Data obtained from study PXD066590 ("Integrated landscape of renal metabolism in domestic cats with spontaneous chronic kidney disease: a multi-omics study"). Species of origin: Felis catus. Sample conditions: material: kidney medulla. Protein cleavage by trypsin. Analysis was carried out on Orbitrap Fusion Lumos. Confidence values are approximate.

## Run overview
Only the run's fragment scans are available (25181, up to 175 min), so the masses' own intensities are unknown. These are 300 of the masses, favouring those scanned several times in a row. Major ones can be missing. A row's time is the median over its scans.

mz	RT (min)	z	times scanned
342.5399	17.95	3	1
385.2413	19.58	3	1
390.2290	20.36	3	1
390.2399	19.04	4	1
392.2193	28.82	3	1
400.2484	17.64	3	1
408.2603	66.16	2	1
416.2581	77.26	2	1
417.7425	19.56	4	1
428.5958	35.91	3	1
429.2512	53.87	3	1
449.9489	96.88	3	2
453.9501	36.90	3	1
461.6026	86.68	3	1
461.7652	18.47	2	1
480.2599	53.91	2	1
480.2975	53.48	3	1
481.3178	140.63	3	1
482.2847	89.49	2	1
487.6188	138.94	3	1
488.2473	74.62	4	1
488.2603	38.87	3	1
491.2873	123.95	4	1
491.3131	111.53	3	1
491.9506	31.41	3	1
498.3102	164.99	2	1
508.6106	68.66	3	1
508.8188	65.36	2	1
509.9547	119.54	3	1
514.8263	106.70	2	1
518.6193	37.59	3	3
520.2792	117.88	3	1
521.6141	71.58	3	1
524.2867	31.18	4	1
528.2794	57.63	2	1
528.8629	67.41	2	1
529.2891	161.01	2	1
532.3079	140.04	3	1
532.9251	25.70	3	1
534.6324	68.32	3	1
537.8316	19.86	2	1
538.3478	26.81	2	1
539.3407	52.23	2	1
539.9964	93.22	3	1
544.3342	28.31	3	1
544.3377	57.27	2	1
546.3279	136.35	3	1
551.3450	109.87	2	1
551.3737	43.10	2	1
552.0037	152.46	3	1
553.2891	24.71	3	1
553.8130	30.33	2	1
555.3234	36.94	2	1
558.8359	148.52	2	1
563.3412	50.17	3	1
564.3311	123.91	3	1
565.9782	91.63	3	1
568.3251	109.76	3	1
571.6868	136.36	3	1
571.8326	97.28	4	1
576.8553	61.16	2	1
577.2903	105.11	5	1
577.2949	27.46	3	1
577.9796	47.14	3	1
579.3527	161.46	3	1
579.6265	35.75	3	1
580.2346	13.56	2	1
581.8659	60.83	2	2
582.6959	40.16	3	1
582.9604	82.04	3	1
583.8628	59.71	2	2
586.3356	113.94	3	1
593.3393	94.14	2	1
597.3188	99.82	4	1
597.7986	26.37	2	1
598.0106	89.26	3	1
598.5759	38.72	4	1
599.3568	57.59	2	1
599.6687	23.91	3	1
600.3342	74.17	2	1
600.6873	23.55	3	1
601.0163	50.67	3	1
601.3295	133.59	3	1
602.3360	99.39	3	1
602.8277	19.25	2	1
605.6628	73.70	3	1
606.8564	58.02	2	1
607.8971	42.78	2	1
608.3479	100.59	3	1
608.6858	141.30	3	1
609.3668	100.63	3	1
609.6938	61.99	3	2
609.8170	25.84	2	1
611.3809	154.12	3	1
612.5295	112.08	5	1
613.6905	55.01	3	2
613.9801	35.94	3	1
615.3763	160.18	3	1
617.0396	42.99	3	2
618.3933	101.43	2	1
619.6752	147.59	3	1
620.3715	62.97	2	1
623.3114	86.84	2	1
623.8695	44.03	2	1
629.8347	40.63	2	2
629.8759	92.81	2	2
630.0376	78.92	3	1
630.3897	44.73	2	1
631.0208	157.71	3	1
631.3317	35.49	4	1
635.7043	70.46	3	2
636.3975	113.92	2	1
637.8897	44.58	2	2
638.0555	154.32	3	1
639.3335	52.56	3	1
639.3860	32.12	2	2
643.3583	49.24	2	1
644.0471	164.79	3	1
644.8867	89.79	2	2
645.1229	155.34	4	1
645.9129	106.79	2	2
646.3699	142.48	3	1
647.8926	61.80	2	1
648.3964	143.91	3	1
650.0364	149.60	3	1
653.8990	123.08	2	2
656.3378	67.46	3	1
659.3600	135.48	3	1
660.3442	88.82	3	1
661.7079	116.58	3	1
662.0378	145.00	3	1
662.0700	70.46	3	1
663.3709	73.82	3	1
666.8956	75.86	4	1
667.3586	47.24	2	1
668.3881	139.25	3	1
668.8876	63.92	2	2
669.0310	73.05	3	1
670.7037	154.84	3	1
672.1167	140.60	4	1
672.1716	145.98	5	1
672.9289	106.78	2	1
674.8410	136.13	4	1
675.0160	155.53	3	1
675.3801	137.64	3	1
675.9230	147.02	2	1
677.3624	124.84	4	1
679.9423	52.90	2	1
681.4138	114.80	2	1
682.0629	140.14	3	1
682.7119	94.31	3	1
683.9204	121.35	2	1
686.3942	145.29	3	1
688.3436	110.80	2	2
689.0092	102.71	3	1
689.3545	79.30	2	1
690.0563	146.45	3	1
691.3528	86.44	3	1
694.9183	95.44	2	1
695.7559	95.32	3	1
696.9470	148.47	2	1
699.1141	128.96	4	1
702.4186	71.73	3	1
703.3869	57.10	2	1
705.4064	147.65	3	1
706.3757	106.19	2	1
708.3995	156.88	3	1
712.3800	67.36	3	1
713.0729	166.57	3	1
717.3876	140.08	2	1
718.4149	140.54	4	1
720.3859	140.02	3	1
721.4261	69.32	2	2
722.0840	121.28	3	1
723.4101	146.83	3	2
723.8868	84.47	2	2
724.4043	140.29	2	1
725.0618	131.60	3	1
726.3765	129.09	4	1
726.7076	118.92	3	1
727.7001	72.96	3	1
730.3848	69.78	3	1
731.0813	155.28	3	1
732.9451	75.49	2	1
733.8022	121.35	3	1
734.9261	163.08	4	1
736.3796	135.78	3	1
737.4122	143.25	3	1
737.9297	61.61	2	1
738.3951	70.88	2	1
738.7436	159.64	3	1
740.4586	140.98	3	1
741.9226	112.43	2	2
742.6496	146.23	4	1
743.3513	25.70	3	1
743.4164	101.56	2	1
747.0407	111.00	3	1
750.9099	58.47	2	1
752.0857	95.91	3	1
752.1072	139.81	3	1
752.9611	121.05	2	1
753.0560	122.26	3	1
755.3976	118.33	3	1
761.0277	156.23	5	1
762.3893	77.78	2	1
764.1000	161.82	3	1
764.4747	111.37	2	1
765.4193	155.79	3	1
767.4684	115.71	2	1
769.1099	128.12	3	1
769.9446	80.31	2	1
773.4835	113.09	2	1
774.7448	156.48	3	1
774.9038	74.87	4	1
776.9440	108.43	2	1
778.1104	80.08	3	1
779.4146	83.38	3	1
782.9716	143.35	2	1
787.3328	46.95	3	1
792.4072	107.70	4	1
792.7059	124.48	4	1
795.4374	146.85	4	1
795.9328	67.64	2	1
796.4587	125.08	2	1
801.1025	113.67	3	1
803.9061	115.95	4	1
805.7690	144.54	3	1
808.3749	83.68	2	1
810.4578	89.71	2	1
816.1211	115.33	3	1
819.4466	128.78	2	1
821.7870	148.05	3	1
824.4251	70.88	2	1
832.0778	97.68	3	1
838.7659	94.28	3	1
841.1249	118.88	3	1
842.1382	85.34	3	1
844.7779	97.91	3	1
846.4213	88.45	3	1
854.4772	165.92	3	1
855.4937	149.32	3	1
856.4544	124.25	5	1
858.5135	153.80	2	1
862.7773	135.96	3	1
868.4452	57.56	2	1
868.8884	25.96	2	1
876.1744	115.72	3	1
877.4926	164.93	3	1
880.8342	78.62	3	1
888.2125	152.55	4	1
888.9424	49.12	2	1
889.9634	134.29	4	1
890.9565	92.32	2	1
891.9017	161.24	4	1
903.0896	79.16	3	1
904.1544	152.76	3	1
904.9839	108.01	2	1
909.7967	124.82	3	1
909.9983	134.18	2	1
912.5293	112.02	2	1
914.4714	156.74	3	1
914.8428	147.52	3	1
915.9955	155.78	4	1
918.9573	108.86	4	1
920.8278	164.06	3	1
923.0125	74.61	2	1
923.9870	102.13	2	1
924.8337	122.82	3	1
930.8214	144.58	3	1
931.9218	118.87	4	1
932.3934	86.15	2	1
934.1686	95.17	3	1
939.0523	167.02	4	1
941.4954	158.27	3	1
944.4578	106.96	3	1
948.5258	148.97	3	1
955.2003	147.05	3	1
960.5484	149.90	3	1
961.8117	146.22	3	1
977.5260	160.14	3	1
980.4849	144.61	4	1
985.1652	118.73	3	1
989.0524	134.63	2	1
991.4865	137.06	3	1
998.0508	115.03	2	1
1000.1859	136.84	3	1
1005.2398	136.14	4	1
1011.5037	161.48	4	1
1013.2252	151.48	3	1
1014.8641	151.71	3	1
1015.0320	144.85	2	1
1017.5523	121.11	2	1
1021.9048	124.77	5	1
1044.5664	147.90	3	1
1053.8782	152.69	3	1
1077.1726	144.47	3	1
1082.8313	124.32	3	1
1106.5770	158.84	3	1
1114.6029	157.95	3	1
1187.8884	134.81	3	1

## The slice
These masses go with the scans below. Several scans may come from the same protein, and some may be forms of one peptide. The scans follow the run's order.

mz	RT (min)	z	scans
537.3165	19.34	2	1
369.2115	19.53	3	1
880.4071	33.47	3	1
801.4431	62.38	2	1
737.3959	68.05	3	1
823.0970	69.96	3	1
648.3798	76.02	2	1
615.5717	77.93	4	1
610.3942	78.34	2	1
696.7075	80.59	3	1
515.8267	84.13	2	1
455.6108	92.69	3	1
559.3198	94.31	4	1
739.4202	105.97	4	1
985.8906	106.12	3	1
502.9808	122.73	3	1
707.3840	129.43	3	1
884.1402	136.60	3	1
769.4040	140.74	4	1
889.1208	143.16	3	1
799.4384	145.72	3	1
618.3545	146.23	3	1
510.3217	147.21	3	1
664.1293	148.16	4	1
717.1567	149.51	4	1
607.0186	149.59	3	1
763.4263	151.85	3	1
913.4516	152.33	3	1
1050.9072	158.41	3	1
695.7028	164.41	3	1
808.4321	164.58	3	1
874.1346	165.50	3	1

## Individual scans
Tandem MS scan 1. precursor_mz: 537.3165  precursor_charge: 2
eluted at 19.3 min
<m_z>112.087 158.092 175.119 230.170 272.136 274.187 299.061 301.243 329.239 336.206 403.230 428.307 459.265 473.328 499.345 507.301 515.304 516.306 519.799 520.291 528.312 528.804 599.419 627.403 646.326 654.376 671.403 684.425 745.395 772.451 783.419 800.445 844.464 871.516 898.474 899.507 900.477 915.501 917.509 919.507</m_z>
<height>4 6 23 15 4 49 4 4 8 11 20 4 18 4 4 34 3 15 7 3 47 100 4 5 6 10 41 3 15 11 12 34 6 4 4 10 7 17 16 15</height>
Peak identities:
- R-NH3 immonium, 112.087
- y1-NH3, 158.092
- y1, 175.119
- cleaved tag, 230.170
- y3-NH3, 272.136
- a1, 301.243
- b1, 329.239
- b2, 428.307
- b3, 499.345
- p-H2O^2+, 528.312
- p-NH3^2+, 528.804
- b4, 627.403
- y7, 646.326
- b5, 684.425
- y8, 745.395
- a8, 871.516
- b8, 899.507
Possible sequences: {"(+229.16)-VVAQGTGGR": "fairly high"}
Source protein: Beta-glucuronidase (GUSB, O97524)

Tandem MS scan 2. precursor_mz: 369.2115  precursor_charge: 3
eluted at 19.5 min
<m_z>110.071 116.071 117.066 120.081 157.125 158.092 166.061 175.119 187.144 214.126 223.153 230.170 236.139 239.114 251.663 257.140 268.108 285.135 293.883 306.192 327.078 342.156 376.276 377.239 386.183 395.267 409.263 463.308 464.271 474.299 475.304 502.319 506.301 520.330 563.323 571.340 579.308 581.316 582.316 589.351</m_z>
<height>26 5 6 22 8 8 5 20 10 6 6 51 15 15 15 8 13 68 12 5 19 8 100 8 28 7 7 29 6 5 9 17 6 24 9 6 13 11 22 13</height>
Peak identities:
- H immonium, 110.071
- F immonium, 120.081
- y2-H2O^2+, 223.153
- cleaved tag, 230.170
- internal HT, 239.114
- y3-H2O^2+, 251.663
- a2, 257.140
- b2, 285.135
- y1, 376.276
- b3, 386.183
- y2, 463.308
- y3-H2O, 502.319
- y3, 520.330
- y4-H2O, 589.351
Possible sequences: {"FHTISGSK(+229.16)": "high"}
Source protein: Heterogeneous nuclear ribonucleoprotein A/B (Q9XSY6)

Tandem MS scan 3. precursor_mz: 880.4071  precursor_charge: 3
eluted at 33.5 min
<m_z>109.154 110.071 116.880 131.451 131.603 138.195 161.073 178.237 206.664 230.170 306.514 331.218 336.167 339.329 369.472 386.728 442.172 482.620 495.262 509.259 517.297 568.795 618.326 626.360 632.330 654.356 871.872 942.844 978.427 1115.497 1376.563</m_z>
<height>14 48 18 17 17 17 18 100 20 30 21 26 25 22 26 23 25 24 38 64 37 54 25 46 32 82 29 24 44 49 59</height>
Peak identities:
- H immonium, 110.071
- cleaved tag, 230.170
- b1, 331.218
- b6^2+, 509.259
- b2, 517.297
- a3, 626.360
- b8^2+, 632.330
- b3, 654.356
- y14-NH3^2+, 871.872
- y8, 978.427
- y9, 1115.497
- y11, 1376.563
Possible sequences: {"(+229.16)-TWHPEHFVC(+57.02)THC(+57.02)QEEIGSR": "fairly high"}
Source protein: Paxillin (PXN, A0ABI7ZX44)

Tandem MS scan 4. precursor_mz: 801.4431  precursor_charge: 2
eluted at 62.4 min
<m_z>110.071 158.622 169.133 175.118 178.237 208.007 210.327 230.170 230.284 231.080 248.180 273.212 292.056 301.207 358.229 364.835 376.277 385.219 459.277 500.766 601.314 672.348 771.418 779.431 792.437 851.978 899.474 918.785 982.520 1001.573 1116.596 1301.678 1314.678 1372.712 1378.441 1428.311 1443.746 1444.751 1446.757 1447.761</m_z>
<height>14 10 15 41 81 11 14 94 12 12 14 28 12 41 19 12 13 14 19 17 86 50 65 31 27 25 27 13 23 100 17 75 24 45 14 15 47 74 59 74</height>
Peak identities:
- y1, 175.118
- cleaved tag, 230.170
- a1, 273.212
- b1, 301.207
- b2, 358.229
- y4-NH3, 385.219
- b5, 601.314
- b6, 672.348
- b7, 771.418
- p-H2O^2+, 792.437
- b8, 899.474
- b9-H2O, 982.520
- y10, 1001.573
- y11, 1116.596
- y14, 1301.678
- b13, 1314.678
Possible sequences: {"(+229.16)-AGGADAVQTVTGGLR": "high"}
Source protein: EH domain containing 4 (EHD4, A0ABI7XMM9)

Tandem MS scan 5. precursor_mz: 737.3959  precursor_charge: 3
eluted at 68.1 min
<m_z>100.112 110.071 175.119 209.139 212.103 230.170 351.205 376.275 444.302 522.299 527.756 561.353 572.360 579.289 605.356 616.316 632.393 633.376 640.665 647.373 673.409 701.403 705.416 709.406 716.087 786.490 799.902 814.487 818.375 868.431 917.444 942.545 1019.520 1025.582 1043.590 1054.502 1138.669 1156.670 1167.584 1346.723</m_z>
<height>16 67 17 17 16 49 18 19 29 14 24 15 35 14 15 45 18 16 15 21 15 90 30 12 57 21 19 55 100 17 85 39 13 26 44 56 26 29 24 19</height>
Peak identities:
- H immonium, 110.071
- y1, 175.119
- cleaved tag, 230.170
- b2, 444.302
- y9^2+, 527.756
- b3, 572.360
- y5, 616.316
- b9^2+, 647.373
- a4, 673.409
- b4, 701.403
- a5, 786.490
- b5, 814.487
- y7, 818.375
- y8, 917.444
- b6, 942.545
- b7-H2O, 1025.582
- b7, 1043.590
- y9, 1054.502
- b8-H2O, 1138.669
- b8, 1156.670
- y10, 1167.584
Possible sequences: {"(+229.16)-TLQELQTLHVSDQNAQR": "high"}
Source protein: Vitellogenin domain-containing protein (APOB, A0ABI7X5H2)

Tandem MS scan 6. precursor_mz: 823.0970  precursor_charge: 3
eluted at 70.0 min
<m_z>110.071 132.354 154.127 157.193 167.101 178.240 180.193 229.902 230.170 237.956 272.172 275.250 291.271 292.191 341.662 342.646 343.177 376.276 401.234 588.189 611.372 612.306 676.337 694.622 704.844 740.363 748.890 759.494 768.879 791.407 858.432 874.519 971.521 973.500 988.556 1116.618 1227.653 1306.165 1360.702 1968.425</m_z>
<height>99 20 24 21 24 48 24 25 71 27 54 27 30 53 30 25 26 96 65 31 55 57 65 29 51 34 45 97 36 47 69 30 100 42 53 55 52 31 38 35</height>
Peak identities:
- H immonium, 110.071
- cleaved tag, 230.170
- y1, 376.276
- b2, 401.234
- b4, 611.372
- b9^2+, 612.306
- b10^2+, 676.337
- b11^2+, 704.844
- b12^2+, 740.363
- y13^2+, 748.890
- y5, 759.494
- b13^2+, 768.879
- b6, 858.432
- y6, 874.519
- b7, 971.521
- y8, 988.556
- y10, 1116.618
- y11-NH3, 1227.653
Possible sequences: {"(+229.16)-GNPIC(+57.02)SLHDQGAGGN(+0.98)GNVLK(+229.16)": "high"}
Source protein: phosphoribosylformylglycinamidine synthase (PFAS, A0ABI8AJN8)

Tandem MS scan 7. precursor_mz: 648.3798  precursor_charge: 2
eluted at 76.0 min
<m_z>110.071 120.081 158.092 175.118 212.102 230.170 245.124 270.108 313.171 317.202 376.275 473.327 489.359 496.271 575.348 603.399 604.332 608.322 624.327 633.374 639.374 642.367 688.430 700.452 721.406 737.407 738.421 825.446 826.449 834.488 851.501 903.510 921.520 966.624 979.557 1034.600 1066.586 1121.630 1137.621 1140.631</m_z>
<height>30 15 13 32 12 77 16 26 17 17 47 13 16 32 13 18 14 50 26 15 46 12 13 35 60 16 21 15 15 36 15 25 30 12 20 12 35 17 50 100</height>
Peak identities:
- y1-NH3, 158.092
- y1, 175.118
- cleaved tag, 230.170
- y2-NH3, 245.124
- b1, 317.202
- y5, 575.348
- b3, 608.322
- p-H2O^2+, 639.374
- y6, 688.430
- b4, 721.406
- b5, 834.488
- y7, 851.501
- b6-H2O, 903.510
- b6, 921.520
- y8, 979.557
- b7, 1034.600
- b8, 1121.630
Possible sequences: {"(+229.16)-SQYILSISR": "high"}
Source protein: Kynurenine 3-monooxygenase (KMO, A0ABI7WF44)
Probably mixed in: (+229.16)-EHQISPGDFPNLK(+229.16) [z=3] - y1 376.275, y2 489.359, b2 496.271, y3 603.399, b3 624.327, y4 700.452, b4 737.407

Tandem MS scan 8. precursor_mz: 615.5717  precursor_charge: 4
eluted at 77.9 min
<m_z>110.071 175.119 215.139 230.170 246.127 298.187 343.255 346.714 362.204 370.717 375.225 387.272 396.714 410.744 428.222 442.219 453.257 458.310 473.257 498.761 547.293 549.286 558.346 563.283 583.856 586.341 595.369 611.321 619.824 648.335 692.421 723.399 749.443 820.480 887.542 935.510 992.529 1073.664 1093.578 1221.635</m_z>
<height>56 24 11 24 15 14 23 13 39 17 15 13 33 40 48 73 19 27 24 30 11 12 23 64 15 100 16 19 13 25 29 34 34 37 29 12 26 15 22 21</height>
Peak identities:
- H immonium, 110.071
- y1, 175.119
- cleaved tag, 230.170
- y5^2+, 298.187
- y6^2+, 346.714
- b5^2+, 362.204
- y7^2+, 375.225
- y3, 387.272
- y8^2+, 410.744
- b6^2+, 442.219
- y4, 458.310
- b3, 473.257
- b7^2+, 498.761
- y11^2+, 547.293
- a4, 558.346
- b8^2+, 563.283
- b4, 586.341
- y5, 595.369
- y13^2+, 611.321
- b9^2+, 619.824
- b10^2+, 648.335
- y6, 692.421
- b5, 723.399
- y7, 749.443
- y8, 820.480
- y9, 935.510
- y10, 992.529
- y11, 1093.578
- y13, 1221.635
Possible sequences: {"(+229.16)-DAGLHC(+57.02)LELGATGDAGPHALVR": "high"}
Source protein: phosphoribosylformylglycinamidine synthase (PFAS, A0ABI8AJN8)

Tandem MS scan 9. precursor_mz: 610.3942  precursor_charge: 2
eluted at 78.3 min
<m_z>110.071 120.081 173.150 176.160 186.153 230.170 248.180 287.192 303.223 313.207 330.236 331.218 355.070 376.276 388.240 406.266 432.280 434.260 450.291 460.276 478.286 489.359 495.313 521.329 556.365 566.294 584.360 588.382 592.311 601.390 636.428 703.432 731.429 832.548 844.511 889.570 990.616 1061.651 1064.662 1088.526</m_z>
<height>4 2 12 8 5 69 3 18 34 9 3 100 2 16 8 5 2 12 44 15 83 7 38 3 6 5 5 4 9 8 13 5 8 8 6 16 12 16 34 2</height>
Peak identities:
- F immonium, 120.081
- cleaved tag, 230.170
- a1, 303.223
- b1, 331.218
- y1, 376.276
- b2, 388.240
- y2, 489.359
- a4, 556.365
- b4, 584.360
- p-H2O^2+, 601.390
- y3, 636.428
- a5, 703.432
- b5, 731.429
- y5, 832.548
- b6, 844.511
- y6, 889.570
Possible sequences: {"(+229.16)-TGPVFLK(+229.16)": "high"}
Source protein: Kynurenine 3-monooxygenase (KMO, A0ABI7WF44)

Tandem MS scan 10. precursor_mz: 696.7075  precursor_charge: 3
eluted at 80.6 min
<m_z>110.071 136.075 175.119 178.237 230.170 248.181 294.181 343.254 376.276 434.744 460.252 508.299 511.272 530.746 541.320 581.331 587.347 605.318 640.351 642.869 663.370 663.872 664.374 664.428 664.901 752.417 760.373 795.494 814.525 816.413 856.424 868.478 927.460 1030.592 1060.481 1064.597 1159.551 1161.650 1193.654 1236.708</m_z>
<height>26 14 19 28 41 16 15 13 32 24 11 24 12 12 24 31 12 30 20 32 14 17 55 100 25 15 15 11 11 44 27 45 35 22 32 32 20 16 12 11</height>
Peak identities:
- H immonium, 110.071
- y1, 175.119
- cleaved tag, 230.170
- internal PPV, 294.181
- y7^2+, 434.744
- y4, 511.272
- y10^2+, 581.331
- b4, 640.351
- b6, 856.424
- y7, 868.478
- b7, 927.460
- y9, 1064.597
- y10, 1161.650
Possible sequences: {"(+229.16)-SPPESEAPPVPFLHAQR": "fairly high"}
Source protein: Phosphatidylinositol glycan anchor biosynthesis class T (PIGT, A0ABI8A5R6)
Probably mixed in: (+229.16)-IM(+15.99)DPNIVGNEHYDVAR [z=3] - y4 460.252, b3 605.318, y6 760.373, b5 816.413, y9 1060.481, y10 1159.551

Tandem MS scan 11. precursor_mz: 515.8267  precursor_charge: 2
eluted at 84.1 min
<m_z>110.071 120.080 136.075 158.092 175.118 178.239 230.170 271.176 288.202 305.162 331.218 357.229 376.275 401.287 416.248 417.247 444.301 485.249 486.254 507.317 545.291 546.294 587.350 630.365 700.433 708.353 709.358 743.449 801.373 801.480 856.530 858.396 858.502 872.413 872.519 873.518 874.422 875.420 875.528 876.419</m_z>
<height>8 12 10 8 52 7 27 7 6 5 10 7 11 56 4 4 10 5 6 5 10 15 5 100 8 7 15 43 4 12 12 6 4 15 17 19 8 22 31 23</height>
Peak identities:
- y1-NH3, 158.092
- y1, 175.118
- cleaved tag, 230.170
- y2-NH3, 271.176
- y2, 288.202
- b1, 331.218
- y3, 401.287
- b2, 444.301
- p-NH3^2+, 507.317
- y5, 587.350
- b4, 630.365
- y6, 700.433
- b5, 743.449
- b6, 856.530
Possible sequences: {"(+229.16)-TIADIIR": "low"}
Source protein: T-complex protein 1 subunit gamma (CCT3, A0ABI7XF76), if the peptide is right

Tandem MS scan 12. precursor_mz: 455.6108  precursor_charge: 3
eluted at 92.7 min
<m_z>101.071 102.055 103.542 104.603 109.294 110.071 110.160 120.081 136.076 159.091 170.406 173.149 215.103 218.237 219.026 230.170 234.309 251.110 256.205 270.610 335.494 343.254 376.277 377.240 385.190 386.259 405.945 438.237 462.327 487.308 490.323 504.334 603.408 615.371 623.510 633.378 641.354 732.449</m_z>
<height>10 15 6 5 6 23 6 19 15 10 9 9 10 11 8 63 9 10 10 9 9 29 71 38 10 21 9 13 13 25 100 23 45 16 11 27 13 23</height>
Peak identities:
- Q immonium, 101.071
- E immonium, 102.055
- F immonium, 120.081
- cleaved tag, 230.170
- b1, 343.254
- y1, 376.277
- a2, 462.327
- y2-NH3, 487.308
- b2, 490.323
- y2, 504.334
- y3-H2O, 615.371
- y3, 633.378
- b4, 732.449
Possible sequences: {"(+229.16)-IFELEQK(+229.16)": "fairly high"}
Source protein: TSG101 and ALIX binding domain-containing protein (OPTN, A0ABI7XMR9)

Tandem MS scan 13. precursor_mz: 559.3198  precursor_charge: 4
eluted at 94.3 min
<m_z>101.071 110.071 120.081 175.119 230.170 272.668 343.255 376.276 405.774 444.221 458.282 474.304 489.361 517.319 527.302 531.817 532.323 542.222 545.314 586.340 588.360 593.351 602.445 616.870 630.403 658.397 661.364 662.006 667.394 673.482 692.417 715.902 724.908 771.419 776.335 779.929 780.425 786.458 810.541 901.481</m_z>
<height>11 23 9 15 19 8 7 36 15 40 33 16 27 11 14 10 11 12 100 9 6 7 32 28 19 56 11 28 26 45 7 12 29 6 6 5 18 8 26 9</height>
Peak identities:
- Q immonium, 101.071
- H immonium, 110.071
- cleaved tag, 230.170
- b1, 343.255
- y1, 376.276
- y5^2+, 405.774
- b2, 458.282
- y6^2+, 474.304
- y2, 489.361
- a3, 517.319
- b3-H2O, 527.302
- y7^2+, 531.817
- y7^2+ isotope, 532.323
- b3, 545.314
- y8^2+, 588.360
- y3, 602.445
- y9^2+, 616.870
- a4, 630.403
- b4, 658.397
- y10^2+, 667.394
- y4, 673.482
- y11-H2O^2+, 715.902
- y11^2+, 724.908
- y12-H2O^2+, 779.929
- y12-NH3^2+, 780.425
- b5, 786.458
- y5, 810.541
- b6, 901.481
Possible sequences: {"(+229.16)-LDSLQDTGIDHHALLK(+229.16)": "high"}
Source protein: EF-hand domain-containing protein (NUCB2, A0ABI7XS89)

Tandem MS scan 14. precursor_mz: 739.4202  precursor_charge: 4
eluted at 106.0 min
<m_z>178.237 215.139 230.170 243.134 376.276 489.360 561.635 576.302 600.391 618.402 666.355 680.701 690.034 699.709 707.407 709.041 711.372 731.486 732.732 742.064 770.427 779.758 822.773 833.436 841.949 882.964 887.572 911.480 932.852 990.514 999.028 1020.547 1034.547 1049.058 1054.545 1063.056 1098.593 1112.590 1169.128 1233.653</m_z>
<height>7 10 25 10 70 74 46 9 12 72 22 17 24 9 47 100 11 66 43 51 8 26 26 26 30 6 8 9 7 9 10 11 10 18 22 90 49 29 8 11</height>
Peak identities:
- internal EL-CO, 215.139
- cleaved tag, 230.170
- internal EL, 243.134
- y1, 376.276
- y2, 489.360
- b12^3+, 561.635
- y3-H2O, 600.391
- y3, 618.402
- b16^3+, 666.355
- b17^3+, 690.034
- b18^3+, 709.041
- y4, 731.486
- b19^3+, 742.064
- b20^3+, 779.758
- b21^3+, 822.773
- b12-NH3^2+, 833.436
- b12^2+, 841.949
- b13-NH3^2+, 882.964
- y6, 887.572
- b14-NH3^2+, 911.480
- b16-NH3^2+, 990.514
- b16^2+, 999.028
- b17^2+, 1034.547
- b18-NH3^2+, 1054.545
- b18^2+, 1063.056
- b19^2+, 1112.590
- b20^2+, 1169.128
- b21^2+, 1233.653
Possible sequences: {"(+229.16)-IVSRPEELREEDVGTGAGVLEIK(+229.16)": "fairly high"}
Source protein: T-complex protein 1 subunit gamma (CCT3, A0ABI7XF76)

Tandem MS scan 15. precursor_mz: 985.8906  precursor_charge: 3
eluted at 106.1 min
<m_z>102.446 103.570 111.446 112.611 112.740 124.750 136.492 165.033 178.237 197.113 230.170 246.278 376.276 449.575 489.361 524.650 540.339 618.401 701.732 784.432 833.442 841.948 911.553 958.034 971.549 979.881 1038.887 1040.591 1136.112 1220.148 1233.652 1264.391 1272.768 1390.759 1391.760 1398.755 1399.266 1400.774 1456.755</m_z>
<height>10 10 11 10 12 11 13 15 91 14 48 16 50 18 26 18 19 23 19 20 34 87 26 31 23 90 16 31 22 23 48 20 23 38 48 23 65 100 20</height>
Peak identities:
- cleaved tag, 230.170
- y1, 376.276
- y2, 489.361
- y3, 618.401
- b11^2+, 784.432
- b12-NH3^2+, 833.442
- b12^2+, 841.948
- b6, 911.553
- y16^2+, 958.034
- p-NH3^3+, 979.881
- b7, 1040.591
- b21^2+, 1233.652
- y11, 1272.768
Possible sequences: {"(+229.16)-IVSRPEELREEDVGTGAGVLEIK(+229.16) via the M+1 peak": "fairly high"}
Source protein: T-complex protein 1 subunit gamma (CCT3, A0ABI7XF76)

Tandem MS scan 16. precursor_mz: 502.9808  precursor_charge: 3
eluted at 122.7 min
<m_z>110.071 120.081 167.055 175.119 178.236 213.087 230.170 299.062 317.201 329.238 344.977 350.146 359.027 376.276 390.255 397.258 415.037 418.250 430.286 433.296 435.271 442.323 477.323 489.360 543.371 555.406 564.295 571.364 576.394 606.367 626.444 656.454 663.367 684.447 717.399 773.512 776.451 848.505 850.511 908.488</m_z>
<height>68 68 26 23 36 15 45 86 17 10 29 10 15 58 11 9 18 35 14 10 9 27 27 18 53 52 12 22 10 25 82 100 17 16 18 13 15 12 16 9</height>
Peak identities:
- F immonium, 120.081
- cleaved tag, 230.170
- b1, 329.238
- y1, 376.276
- b2, 442.323
- y2, 477.323
- b3, 555.406
- y3, 606.367
- b4, 626.444
- y4-NH3, 717.399
- b5, 773.512
Possible sequences: {"(+229.16)-VLLAFQETK(+229.16)": "high"}
Source protein: Sushi domain-containing protein (C4BPB, A0ABI7W8D4)

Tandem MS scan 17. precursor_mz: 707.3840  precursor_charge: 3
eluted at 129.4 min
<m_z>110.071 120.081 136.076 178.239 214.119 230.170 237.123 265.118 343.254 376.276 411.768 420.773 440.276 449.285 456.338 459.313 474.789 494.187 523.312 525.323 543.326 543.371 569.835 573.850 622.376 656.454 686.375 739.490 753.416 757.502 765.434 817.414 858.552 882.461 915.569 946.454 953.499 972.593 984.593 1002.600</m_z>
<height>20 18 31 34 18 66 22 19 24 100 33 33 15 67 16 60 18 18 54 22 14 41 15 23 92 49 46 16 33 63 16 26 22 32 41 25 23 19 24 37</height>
Peak identities:
- Y immonium, 136.076
- cleaved tag, 230.170
- b1, 343.254
- y1, 376.276
- b2, 456.338
- y2-CH4SO, 459.313
- y2, 523.312
- b3, 543.371
- y3-CH4SO, 622.376
- b4, 656.454
- y3, 686.375
- b5-H2O, 739.490
- y4-CH4SO, 753.416
- b5, 757.502
- y4, 817.414
- b6, 858.552
- y5-CH4SO, 882.461
- b7, 915.569
- y5, 946.454
- y6-CH4SO, 953.499
- b8-H2O, 984.593
- b8, 1002.600
Possible sequences: {"(+229.16)-LLSLTTGSTAEMYM(+15.99)K(+229.16)": "high"}
Source protein: N-ribosyldihydronicotinamide:quinone dehydrogenase 2 (NQO2, A0ABI7XSZ0)

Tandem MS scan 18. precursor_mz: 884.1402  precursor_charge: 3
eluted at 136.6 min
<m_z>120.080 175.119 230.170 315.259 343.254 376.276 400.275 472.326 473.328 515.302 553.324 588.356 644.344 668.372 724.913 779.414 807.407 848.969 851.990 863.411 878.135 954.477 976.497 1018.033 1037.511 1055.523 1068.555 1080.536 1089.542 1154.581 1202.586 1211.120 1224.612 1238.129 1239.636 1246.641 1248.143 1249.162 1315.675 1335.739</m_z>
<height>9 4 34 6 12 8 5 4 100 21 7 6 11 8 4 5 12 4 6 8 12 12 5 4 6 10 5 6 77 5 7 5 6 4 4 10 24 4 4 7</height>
Peak identities:
- F immonium, 120.080
- cleaved tag, 230.170
- a1, 315.259
- b1, 343.254
- y1, 376.276
- b2, 400.275
- y2, 473.328
- b3, 515.302
- y5^2+, 553.324
- y3, 588.356
- b4, 644.344
- y7^2+, 668.372
- y8^2+, 724.913
- a5, 779.414
- b5, 807.407
- y10^2+, 848.969
- p-H2O^3+, 878.135
- b6, 954.477
- b7-H2O, 1037.511
- b7, 1055.523
- y13^2+, 1068.555
- b14-H2O^2+, 1080.536
- b14^2+, 1089.542
- y15^2+, 1154.581
- b8, 1202.586
- b9, 1315.675
- y7, 1335.739
Possible sequences: {"(+229.16)-IGDEYFTFITEC(+57.02)K(+229.16)DPK(+229.16)": "high"}
Source protein: T-complex protein 1 subunit gamma (CCT3, A0ABI7XF76)

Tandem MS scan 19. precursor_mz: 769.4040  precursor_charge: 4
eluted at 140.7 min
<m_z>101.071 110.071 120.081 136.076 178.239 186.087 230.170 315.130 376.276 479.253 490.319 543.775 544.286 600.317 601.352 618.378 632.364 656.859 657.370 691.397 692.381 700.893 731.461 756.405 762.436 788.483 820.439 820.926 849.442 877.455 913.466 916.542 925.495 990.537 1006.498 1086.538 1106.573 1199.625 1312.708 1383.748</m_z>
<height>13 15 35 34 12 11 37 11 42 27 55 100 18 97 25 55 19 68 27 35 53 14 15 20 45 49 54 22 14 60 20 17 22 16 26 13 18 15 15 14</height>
Peak identities:
- Q immonium, 101.071
- H immonium, 110.071
- F immonium, 120.081
- Y immonium, 136.076
- internal GQ, 186.087
- cleaved tag, 230.170
- internal QEG, 315.130
- y1, 376.276
- b6^2+, 479.253
- y2, 490.319
- b7^2+, 543.775
- b8^2+, 600.317
- y3-NH3, 601.352
- y3, 618.378
- b9^2+, 656.859
- b10^2+, 692.381
- y4, 731.461
- b11^2+, 756.405
- y5, 788.483
- b5, 820.439
- b12^2+, 820.926
- b13^2+, 849.442
- b14^2+, 913.466
- y6, 916.542
- b16^2+, 1006.498
- b7, 1086.538
- b8, 1199.625
- b9, 1312.708
- b10, 1383.748
Possible sequences: {"(+229.16)-AQDLYHELLAQEGQADFQGLQNK(+229.16)": "high"}
Source protein: Vitellogenin domain-containing protein (APOB, A0ABI7X5H2)

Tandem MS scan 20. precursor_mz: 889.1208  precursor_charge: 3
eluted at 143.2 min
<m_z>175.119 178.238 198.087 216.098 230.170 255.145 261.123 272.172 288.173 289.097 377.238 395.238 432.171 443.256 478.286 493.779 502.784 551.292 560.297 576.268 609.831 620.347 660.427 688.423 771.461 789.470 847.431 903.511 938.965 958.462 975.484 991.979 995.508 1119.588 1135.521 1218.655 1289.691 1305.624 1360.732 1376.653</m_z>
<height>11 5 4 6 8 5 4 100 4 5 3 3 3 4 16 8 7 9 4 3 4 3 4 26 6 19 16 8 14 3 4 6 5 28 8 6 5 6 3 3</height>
Peak identities:
- y1, 175.119
- internal TN-H2O, 198.087
- internal TN, 216.098
- cleaved tag, 230.170
- y2-NH3, 255.145
- internal PY, 261.123
- y2, 272.172
- internal C(+57.02)Q, 289.097
- b1, 377.238
- internal TNTD, 432.171
- b2, 478.286
- internal PYLSD, 576.268
- a4, 660.427
- b4, 688.423
- b5-H2O, 771.461
- b5, 789.470
- y7, 847.431
- b6, 903.511
- y8-NH3, 958.462
- y8, 975.484
- b8, 1119.588
- y9, 1135.521
- b9, 1218.655
- b10, 1289.691
- y11, 1305.624
- b11, 1360.732
- y12, 1376.653
Possible sequences: {"(+229.16)-FTPLTNTDVAAGLC(+57.02)QPYLSDPR": "high"}
Source protein: D-amino-acid oxidase (DAO, A0ABI8ACL7)

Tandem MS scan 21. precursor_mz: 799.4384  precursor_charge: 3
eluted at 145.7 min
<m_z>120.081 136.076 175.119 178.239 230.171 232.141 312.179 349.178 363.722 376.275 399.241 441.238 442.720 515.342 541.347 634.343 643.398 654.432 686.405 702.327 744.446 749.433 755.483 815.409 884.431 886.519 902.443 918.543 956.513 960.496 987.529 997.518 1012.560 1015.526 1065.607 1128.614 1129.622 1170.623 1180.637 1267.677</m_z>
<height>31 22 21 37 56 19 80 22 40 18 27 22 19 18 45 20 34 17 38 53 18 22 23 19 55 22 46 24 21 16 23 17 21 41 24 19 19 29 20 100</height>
Peak identities:
- F immonium, 120.081
- Y immonium, 136.076
- y1, 175.119
- cleaved tag, 230.171
- b3, 515.342
- y5, 541.347
- y11^2+, 634.343
- b4, 643.398
- y6, 654.432
- b5, 744.446
- y7, 755.483
- b7, 886.519
- y8, 918.543
- b9-H2O, 1012.560
- y9, 1065.607
- y10, 1180.637
- y11, 1267.677
Possible sequences: {"(+229.16)-LTAQTAAGSVSDFYTLPVGIR": "high"}
Source protein: Beta-glucuronidase (GUSB, O97524)

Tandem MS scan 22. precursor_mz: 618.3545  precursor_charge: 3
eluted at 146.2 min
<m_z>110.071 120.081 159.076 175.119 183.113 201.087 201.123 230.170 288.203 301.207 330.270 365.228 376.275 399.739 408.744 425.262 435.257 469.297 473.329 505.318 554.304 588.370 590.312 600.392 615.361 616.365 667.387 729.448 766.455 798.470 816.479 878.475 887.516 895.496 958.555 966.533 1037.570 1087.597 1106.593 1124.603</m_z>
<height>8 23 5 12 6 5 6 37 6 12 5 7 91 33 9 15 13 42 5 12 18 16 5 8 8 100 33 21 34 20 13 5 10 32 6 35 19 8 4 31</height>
Peak identities:
- H immonium, 110.071
- F immonium, 120.081
- internal SA, 159.076
- y1, 175.119
- internal LS-H2O, 183.113
- internal AE, 201.087
- internal LS, 201.123
- cleaved tag, 230.170
- y2, 288.203
- b1, 301.207
- y3, 425.262
- b3, 469.297
- y4, 554.304
- a4, 588.370
- b4, 616.365
- y5, 667.387
- b5, 729.448
- y6, 766.455
- b6-H2O, 798.470
- b6, 816.479
- y7-NH3, 878.475
- b7, 887.516
- y7, 895.496
- b8, 958.555
- y8, 966.533
- y9, 1037.570
- b9, 1087.597
- y10-H2O, 1106.593
- y10, 1124.603
Possible sequences: {"(+229.16)-APAFLSAAEVLEHLR": "high"}
Source protein: Ketimine reductase mu-crystallin (CRYM, A0ABI7YTM2)

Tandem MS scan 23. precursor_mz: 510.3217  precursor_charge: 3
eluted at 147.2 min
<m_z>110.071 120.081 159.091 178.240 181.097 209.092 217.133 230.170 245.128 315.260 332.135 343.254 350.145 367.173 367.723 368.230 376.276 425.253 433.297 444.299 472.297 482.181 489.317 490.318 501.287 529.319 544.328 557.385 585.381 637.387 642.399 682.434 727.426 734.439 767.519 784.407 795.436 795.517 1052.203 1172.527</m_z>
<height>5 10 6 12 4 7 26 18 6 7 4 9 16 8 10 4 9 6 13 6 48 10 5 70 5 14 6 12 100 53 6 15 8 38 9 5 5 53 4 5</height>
Peak identities:
- F immonium, 120.081
- internal PF-CO, 217.133
- cleaved tag, 230.170
- internal PF, 245.128
- a1, 315.260
- b1, 343.254
- y5^2+, 367.723
- y1, 376.276
- y2, 433.297
- a2, 444.299
- b2, 472.297
- y3, 490.318
- a3, 557.385
- b3, 585.381
- y4, 637.387
- b4, 682.434
- y5, 734.439
- a5, 767.519
- b5, 795.517
Possible sequences: {"(+229.16)-IEIPLPFGGK(+229.16)": "high"}
Source protein: Vitellogenin domain-containing protein (APOB, A0ABI7X5H2)

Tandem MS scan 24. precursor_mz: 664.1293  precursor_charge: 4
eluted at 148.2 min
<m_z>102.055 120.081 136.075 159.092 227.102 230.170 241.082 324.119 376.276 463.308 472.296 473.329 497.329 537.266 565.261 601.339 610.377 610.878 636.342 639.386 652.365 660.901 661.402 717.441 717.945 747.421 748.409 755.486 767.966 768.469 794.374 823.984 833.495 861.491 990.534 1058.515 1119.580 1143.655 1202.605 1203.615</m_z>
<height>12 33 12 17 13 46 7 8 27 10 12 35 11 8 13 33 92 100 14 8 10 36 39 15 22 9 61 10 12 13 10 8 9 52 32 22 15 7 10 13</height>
Peak identities:
- E immonium, 102.055
- F immonium, 120.081
- Y immonium, 136.075
- internal PE, 227.102
- cleaved tag, 230.170
- y1, 376.276
- b2, 472.296
- y2, 473.329
- y4^2+, 497.329
- b3, 601.339
- y6^2+, 610.377
- y6^2+ isotope, 610.878
- y7^2+, 660.901
- y7^2+ isotope, 661.402
- y8^2+, 717.441
- y8^2+ isotope, 717.945
- internal PEK(+229.16)Y, 747.421
- b4, 748.409
- y9^2+, 767.966
- y9^2+ isotope, 768.469
- a5, 833.495
- b5, 861.491
- b6, 990.534
- b7, 1119.580
- b8-H2O, 1202.605
- b8-H2O isotope, 1203.615
Possible sequences: {"(+229.16)-IEEFLEETLTPEK(+229.16)YPK(+229.16)": "high"}
Source protein: Chloride intracellular channel protein (CLIC5, A0ABI7Z8C3)

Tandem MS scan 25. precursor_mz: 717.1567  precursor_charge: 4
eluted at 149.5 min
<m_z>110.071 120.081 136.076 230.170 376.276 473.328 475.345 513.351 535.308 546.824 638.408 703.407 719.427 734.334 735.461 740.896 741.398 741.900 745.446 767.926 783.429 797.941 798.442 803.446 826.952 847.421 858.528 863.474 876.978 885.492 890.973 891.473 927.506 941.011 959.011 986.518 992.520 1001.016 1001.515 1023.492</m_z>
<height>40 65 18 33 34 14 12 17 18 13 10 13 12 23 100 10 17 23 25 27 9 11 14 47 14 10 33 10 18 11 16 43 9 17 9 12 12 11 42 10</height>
Peak identities:
- H immonium, 110.071
- F immonium, 120.081
- Y immonium, 136.076
- cleaved tag, 230.170
- y1, 376.276
- y2, 475.345
- b3, 535.308
- b8^2+, 546.824
- y3, 638.408
- b11^2+, 703.407
- y4, 735.461
- b5, 745.446
- b12^2+, 767.926
- b13^2+, 803.446
- b6, 858.528
- b14^2+, 876.978
- b15^2+, 941.011
Possible sequences: {"(+229.16)-SFAPILPHLAEEAFQHIPYVK(+229.16)": "high"}
Source protein: isoleucine--tRNA ligase (IARS2, A0ABI7W322)

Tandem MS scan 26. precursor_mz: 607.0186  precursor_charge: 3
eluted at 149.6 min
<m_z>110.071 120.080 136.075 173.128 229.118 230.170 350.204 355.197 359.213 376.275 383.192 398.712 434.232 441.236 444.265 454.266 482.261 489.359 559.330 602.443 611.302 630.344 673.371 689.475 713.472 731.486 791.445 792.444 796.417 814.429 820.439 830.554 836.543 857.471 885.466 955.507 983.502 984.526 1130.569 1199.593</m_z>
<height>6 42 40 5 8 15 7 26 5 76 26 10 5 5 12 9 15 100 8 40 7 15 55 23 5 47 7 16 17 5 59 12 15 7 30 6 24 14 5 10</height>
Peak identities:
- F immonium, 120.080
- Y immonium, 136.075
- cleaved tag, 230.170
- b1, 359.213
- y1, 376.275
- y2, 489.359
- b3, 559.330
- y3, 602.443
- b4, 673.371
- y4, 689.475
- a5, 792.444
- b5, 820.439
- y5, 836.543
- a6, 955.507
- b6, 983.502
- b7, 1130.569
- b8-H2O, 1199.593
Possible sequences: {"(+229.16)-ELSNFYFSIIK(+229.16)": "high"}
Source protein: isoleucine--tRNA ligase (IARS2, A0ABI7W322)

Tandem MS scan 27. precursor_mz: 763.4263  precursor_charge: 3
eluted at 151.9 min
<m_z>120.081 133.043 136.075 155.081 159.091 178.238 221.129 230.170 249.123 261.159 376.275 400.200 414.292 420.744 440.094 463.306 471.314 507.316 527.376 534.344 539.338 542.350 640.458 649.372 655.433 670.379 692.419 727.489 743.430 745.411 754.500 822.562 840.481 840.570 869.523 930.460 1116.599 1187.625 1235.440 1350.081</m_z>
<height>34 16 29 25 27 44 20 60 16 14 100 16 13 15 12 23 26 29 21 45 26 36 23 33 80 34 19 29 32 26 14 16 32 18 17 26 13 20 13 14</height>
Peak identities:
- Y immonium, 136.075
- cleaved tag, 230.170
- y1, 376.275
- b2, 414.292
- y2, 507.316
- b3, 527.376
- b4, 640.458
- y3, 670.379
- b5, 727.489
- b6-H2O, 822.562
- b6, 840.570
- y5, 930.460
Possible sequences: {"(+229.16)-LALLSLTTGSTAEMYMK(+229.16)": "high"}
Source protein: N-ribosyldihydronicotinamide:quinone dehydrogenase 2 (NQO2, A0ABI7XSZ0)

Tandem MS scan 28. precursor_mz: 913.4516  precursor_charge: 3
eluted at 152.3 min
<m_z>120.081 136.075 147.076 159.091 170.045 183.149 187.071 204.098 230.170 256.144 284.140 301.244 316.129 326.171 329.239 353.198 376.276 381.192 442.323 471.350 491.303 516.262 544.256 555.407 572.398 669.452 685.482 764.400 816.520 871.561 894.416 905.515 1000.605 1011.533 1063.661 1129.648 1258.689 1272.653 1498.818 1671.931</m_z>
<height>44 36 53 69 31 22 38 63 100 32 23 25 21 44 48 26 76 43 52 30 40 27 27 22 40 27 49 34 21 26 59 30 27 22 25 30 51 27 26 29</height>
Peak identities:
- F immonium, 120.081
- Y immonium, 136.075
- y1, 147.076
- W immonium, 159.091
- y2-NH3, 187.071
- y2, 204.098
- cleaved tag, 230.170
- internal PW-CO, 256.144
- internal PW, 284.140
- internal WE, 316.129
- internal PID, 326.171
- internal PPW, 381.192
- b2, 471.350
- internal PPWY, 544.256
- b3, 572.398
- b4, 685.482
- b5, 871.561
- y7, 894.416
- b6, 1000.605
- b7, 1129.648
- b8, 1258.689
Possible sequences: {"LK(+229.16)TIWEEEPIDC(+57.02)TPPWYFGQ": "high"}
Source protein: N-ribosyldihydronicotinamide:quinone dehydrogenase 2 (NQO2, A0ABI7XSZ0)

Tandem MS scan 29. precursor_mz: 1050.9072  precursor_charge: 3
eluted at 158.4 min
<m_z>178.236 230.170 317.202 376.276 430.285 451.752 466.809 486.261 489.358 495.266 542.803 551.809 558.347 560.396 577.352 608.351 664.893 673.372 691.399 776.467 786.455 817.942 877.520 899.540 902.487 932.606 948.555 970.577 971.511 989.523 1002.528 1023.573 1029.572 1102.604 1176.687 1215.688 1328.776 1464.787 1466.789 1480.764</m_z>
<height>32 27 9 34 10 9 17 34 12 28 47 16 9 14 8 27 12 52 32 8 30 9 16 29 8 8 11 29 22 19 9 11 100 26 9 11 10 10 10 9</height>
Peak identities:
- cleaved tag, 230.170
- y1, 376.276
- y2, 489.358
- y3, 560.396
- b3, 577.352
- b4, 691.399
- y5, 776.467
- y6, 877.520
- b6, 902.487
- y7, 948.555
- b7-H2O, 971.511
- b7, 989.523
- b8, 1102.604
- b9, 1215.688
- b10, 1328.776
- y12, 1480.764
Possible sequences: {"(+229.16)-FISNPNSIILAVTAANTDMATSEALK(+229.16)": "high"}
Source protein: Dynamin-1-like protein (A0ABI7Y544)

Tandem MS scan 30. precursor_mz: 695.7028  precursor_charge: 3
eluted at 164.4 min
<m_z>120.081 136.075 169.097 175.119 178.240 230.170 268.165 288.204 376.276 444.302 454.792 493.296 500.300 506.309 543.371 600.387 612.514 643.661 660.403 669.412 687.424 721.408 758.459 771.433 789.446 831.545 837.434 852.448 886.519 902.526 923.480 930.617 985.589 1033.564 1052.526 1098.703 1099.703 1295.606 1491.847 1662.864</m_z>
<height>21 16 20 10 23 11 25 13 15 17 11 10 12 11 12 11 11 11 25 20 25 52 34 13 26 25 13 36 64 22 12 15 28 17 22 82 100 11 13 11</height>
Peak identities:
- F immonium, 120.081
- y1, 175.119
- cleaved tag, 230.170
- y2, 288.204
- y6, 660.403
- b5, 721.408
- y7-H2O, 771.433
- y7, 789.446
- b6, 852.448
- y8, 902.526
- b7, 923.480
- y9, 1033.564
- b8, 1052.526
Possible sequences: {"(+229.16)-GVSTFMAEMLETASILR": "high"}
Source protein: DNA mismatch repair protein (MSH2, A0ABI7X5L3)

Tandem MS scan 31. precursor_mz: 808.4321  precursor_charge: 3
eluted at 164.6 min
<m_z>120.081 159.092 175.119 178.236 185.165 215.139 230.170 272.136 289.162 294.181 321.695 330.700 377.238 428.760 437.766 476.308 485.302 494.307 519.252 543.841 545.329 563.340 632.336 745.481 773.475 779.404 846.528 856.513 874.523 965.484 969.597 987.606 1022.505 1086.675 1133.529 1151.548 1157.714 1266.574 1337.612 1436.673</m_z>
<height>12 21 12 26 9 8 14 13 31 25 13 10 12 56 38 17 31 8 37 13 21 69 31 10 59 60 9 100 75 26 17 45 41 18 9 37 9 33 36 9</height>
Peak identities:
- F immonium, 120.081
- W immonium, 159.092
- y1, 175.119
- internal LT, 215.139
- cleaved tag, 230.170
- y2-NH3, 272.136
- y2, 289.162
- b1, 377.238
- b2, 476.308
- y4, 519.252
- b3-H2O, 545.329
- b3, 563.340
- y5, 632.336
- a5, 745.481
- b5, 773.475
- y6, 779.404
- a6, 846.528
- b6-H2O, 856.513
- b6, 874.523
- y7, 965.484
- b7-H2O, 969.597
- b7, 987.606
- y8, 1022.505
- b8, 1086.675
- y9-H2O, 1133.529
- y9, 1151.548
- b9, 1157.714
- y10, 1266.574
- y11, 1337.612
- y12, 1436.673
Possible sequences: {"(+229.16)-FVSPLTLVADEGWFITENR": "high"}
Source protein: glycerophosphocholine cholinephosphodiesterase (ENPP6, A0ABI7WY19)

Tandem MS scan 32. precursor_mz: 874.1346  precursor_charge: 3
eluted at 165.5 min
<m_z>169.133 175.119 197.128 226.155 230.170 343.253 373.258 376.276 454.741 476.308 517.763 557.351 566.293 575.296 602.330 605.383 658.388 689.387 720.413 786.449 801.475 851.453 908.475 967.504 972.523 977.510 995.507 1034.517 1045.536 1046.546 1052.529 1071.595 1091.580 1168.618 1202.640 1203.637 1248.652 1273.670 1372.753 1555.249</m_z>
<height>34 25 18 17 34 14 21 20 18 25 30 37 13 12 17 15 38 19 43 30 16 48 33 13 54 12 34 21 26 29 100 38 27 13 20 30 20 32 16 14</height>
Peak identities:
- internal PV-CO, 169.133
- y1, 175.119
- internal PV, 197.128
- cleaved tag, 230.170
- b1, 343.253
- y3, 373.258
- b3, 557.351
- y6, 658.388
- b4, 720.413
- y7, 786.449
- b5, 851.453
- b6, 908.475
- y8, 972.523
- b7, 995.507
- b8-H2O, 1034.517
- b8, 1052.529
- y9, 1071.595
- y10, 1202.640
- b10, 1248.652
- y11, 1273.670
- y12, 1372.753
Possible sequences: {"(+229.16)-LVDYMGSGPVVAMVWQGLDVVR": "high"}
Source protein: nucleoside-diphosphate kinase (A0ABI7WED9)

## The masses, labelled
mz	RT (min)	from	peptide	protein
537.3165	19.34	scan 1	(+229.16)-VVAQGTGGR	GUSB
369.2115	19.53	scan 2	FHTISGSK(+229.16)	Heterogeneous nuclear ribonucleoprotein A/B (Q9XSY6)
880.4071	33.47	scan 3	(+229.16)-TWHPEHFVC(+57.02)THC(+57.02)QEEIGSR	PXN
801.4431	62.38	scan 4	(+229.16)-AGGADAVQTVTGGLR	EHD4
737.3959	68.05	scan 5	(+229.16)-TLQELQTLHVSDQNAQR	APOB
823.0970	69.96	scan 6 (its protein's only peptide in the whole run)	(+229.16)-GNPIC(+57.02)SLHDQGAGGN(+0.98)GNVLK(+229.16)	PFAS (rests on one peptide)
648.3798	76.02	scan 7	(+229.16)-SQYILSISR	KMO
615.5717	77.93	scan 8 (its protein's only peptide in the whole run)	(+229.16)-DAGLHC(+57.02)LELGATGDAGPHALVR	PFAS (rests on one peptide)
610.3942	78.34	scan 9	(+229.16)-TGPVFLK(+229.16)	KMO
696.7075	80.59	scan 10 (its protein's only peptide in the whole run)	(+229.16)-SPPESEAPPVPFLHAQR	PIGT (rests on one peptide)
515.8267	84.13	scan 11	(+229.16)-TIADIIR (uncertain)	CCT3, if the peptide is right
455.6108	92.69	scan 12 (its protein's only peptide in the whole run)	(+229.16)-IFELEQK(+229.16)	OPTN (rests on one peptide)
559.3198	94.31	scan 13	(+229.16)-LDSLQDTGIDHHALLK(+229.16)	NUCB2
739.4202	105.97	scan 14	(+229.16)-IVSRPEELREEDVGTGAGVLEIK(+229.16)	CCT3
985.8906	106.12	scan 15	(+229.16)-IVSRPEELREEDVGTGAGVLEIK(+229.16) via the M+1 peak	CCT3
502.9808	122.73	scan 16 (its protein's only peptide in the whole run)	(+229.16)-VLLAFQETK(+229.16)	C4BPB (rests on one peptide)
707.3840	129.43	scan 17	(+229.16)-LLSLTTGSTAEMYM(+15.99)K(+229.16)	NQO2
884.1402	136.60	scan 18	(+229.16)-IGDEYFTFITEC(+57.02)K(+229.16)DPK(+229.16)	CCT3
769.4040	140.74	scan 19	(+229.16)-AQDLYHELLAQEGQADFQGLQNK(+229.16)	APOB
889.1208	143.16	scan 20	(+229.16)-FTPLTNTDVAAGLC(+57.02)QPYLSDPR	DAO
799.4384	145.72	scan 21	(+229.16)-LTAQTAAGSVSDFYTLPVGIR	GUSB
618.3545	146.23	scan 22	(+229.16)-APAFLSAAEVLEHLR	CRYM
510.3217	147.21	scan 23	(+229.16)-IEIPLPFGGK(+229.16)	APOB
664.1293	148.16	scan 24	(+229.16)-IEEFLEETLTPEK(+229.16)YPK(+229.16)	CLIC5
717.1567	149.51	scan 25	(+229.16)-SFAPILPHLAEEAFQHIPYVK(+229.16)	IARS2
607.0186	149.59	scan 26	(+229.16)-ELSNFYFSIIK(+229.16)	IARS2
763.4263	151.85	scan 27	(+229.16)-LALLSLTTGSTAEMYMK(+229.16)	NQO2
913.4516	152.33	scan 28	LK(+229.16)TIWEEEPIDC(+57.02)TPPWYFGQ	NQO2
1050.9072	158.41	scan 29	(+229.16)-FISNPNSIILAVTAANTDMATSEALK(+229.16)	Dynamin-1-like protein (A0ABI7Y544)
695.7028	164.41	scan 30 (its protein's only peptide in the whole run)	(+229.16)-GVSTFMAEMLETASILR	MSH2 (rests on one peptide)
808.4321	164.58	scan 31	(+229.16)-FVSPLTLVADEGWFITENR	ENPP6
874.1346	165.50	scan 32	(+229.16)-LVDYMGSGPVVAMVWQGLDVVR	nucleoside-diphosphate kinase (A0ABI7WED9)

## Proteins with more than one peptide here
- Scans 1 and 21: 2 peptides of Beta-glucuronidase (GUSB, O97524). These scans cover residues 268-276 and 306-326 of its 651 residues.
- Scans 5, 19 and 23: 3 peptides of Vitellogenin domain-containing protein (APOB, A0ABI7X5H2). These scans cover residues 323-339, 1291-1300 and 4018-4040 of its 4441 residues.
- Scans 6 and 8: 2 peptides of phosphoribosylformylglycinamidine synthase (PFAS, A0ABI8AJN8). These scans cover residues 508-527 and 968-989 of its 1336 residues.
- Scans 7 and 9: 2 peptides of Kynurenine 3-monooxygenase (KMO, A0ABI7WF44). These scans cover residues 103-111 and 466-472 of its 477 residues.
- Scans 14, 15 and 18: 2 peptides of T-complex protein 1 subunit gamma (CCT3, A0ABI7XF76). These scans cover residues 331-353 and 355-370 of its 545 residues. Scan 11 may belong here too.
- Scans 17, 27 and 28: 3 peptides of N-ribosyldihydronicotinamide:quinone dehydrogenase 2 (NQO2, A0ABI7XSZ0). These scans cover residues 142-158 and 212-231 of its 231 residues.
- Scans 25 and 26: 2 peptides of isoleucine--tRNA ligase (IARS2, A0ABI7W322). These scans cover residues 820-830 and 860-880 of its 1040 residues.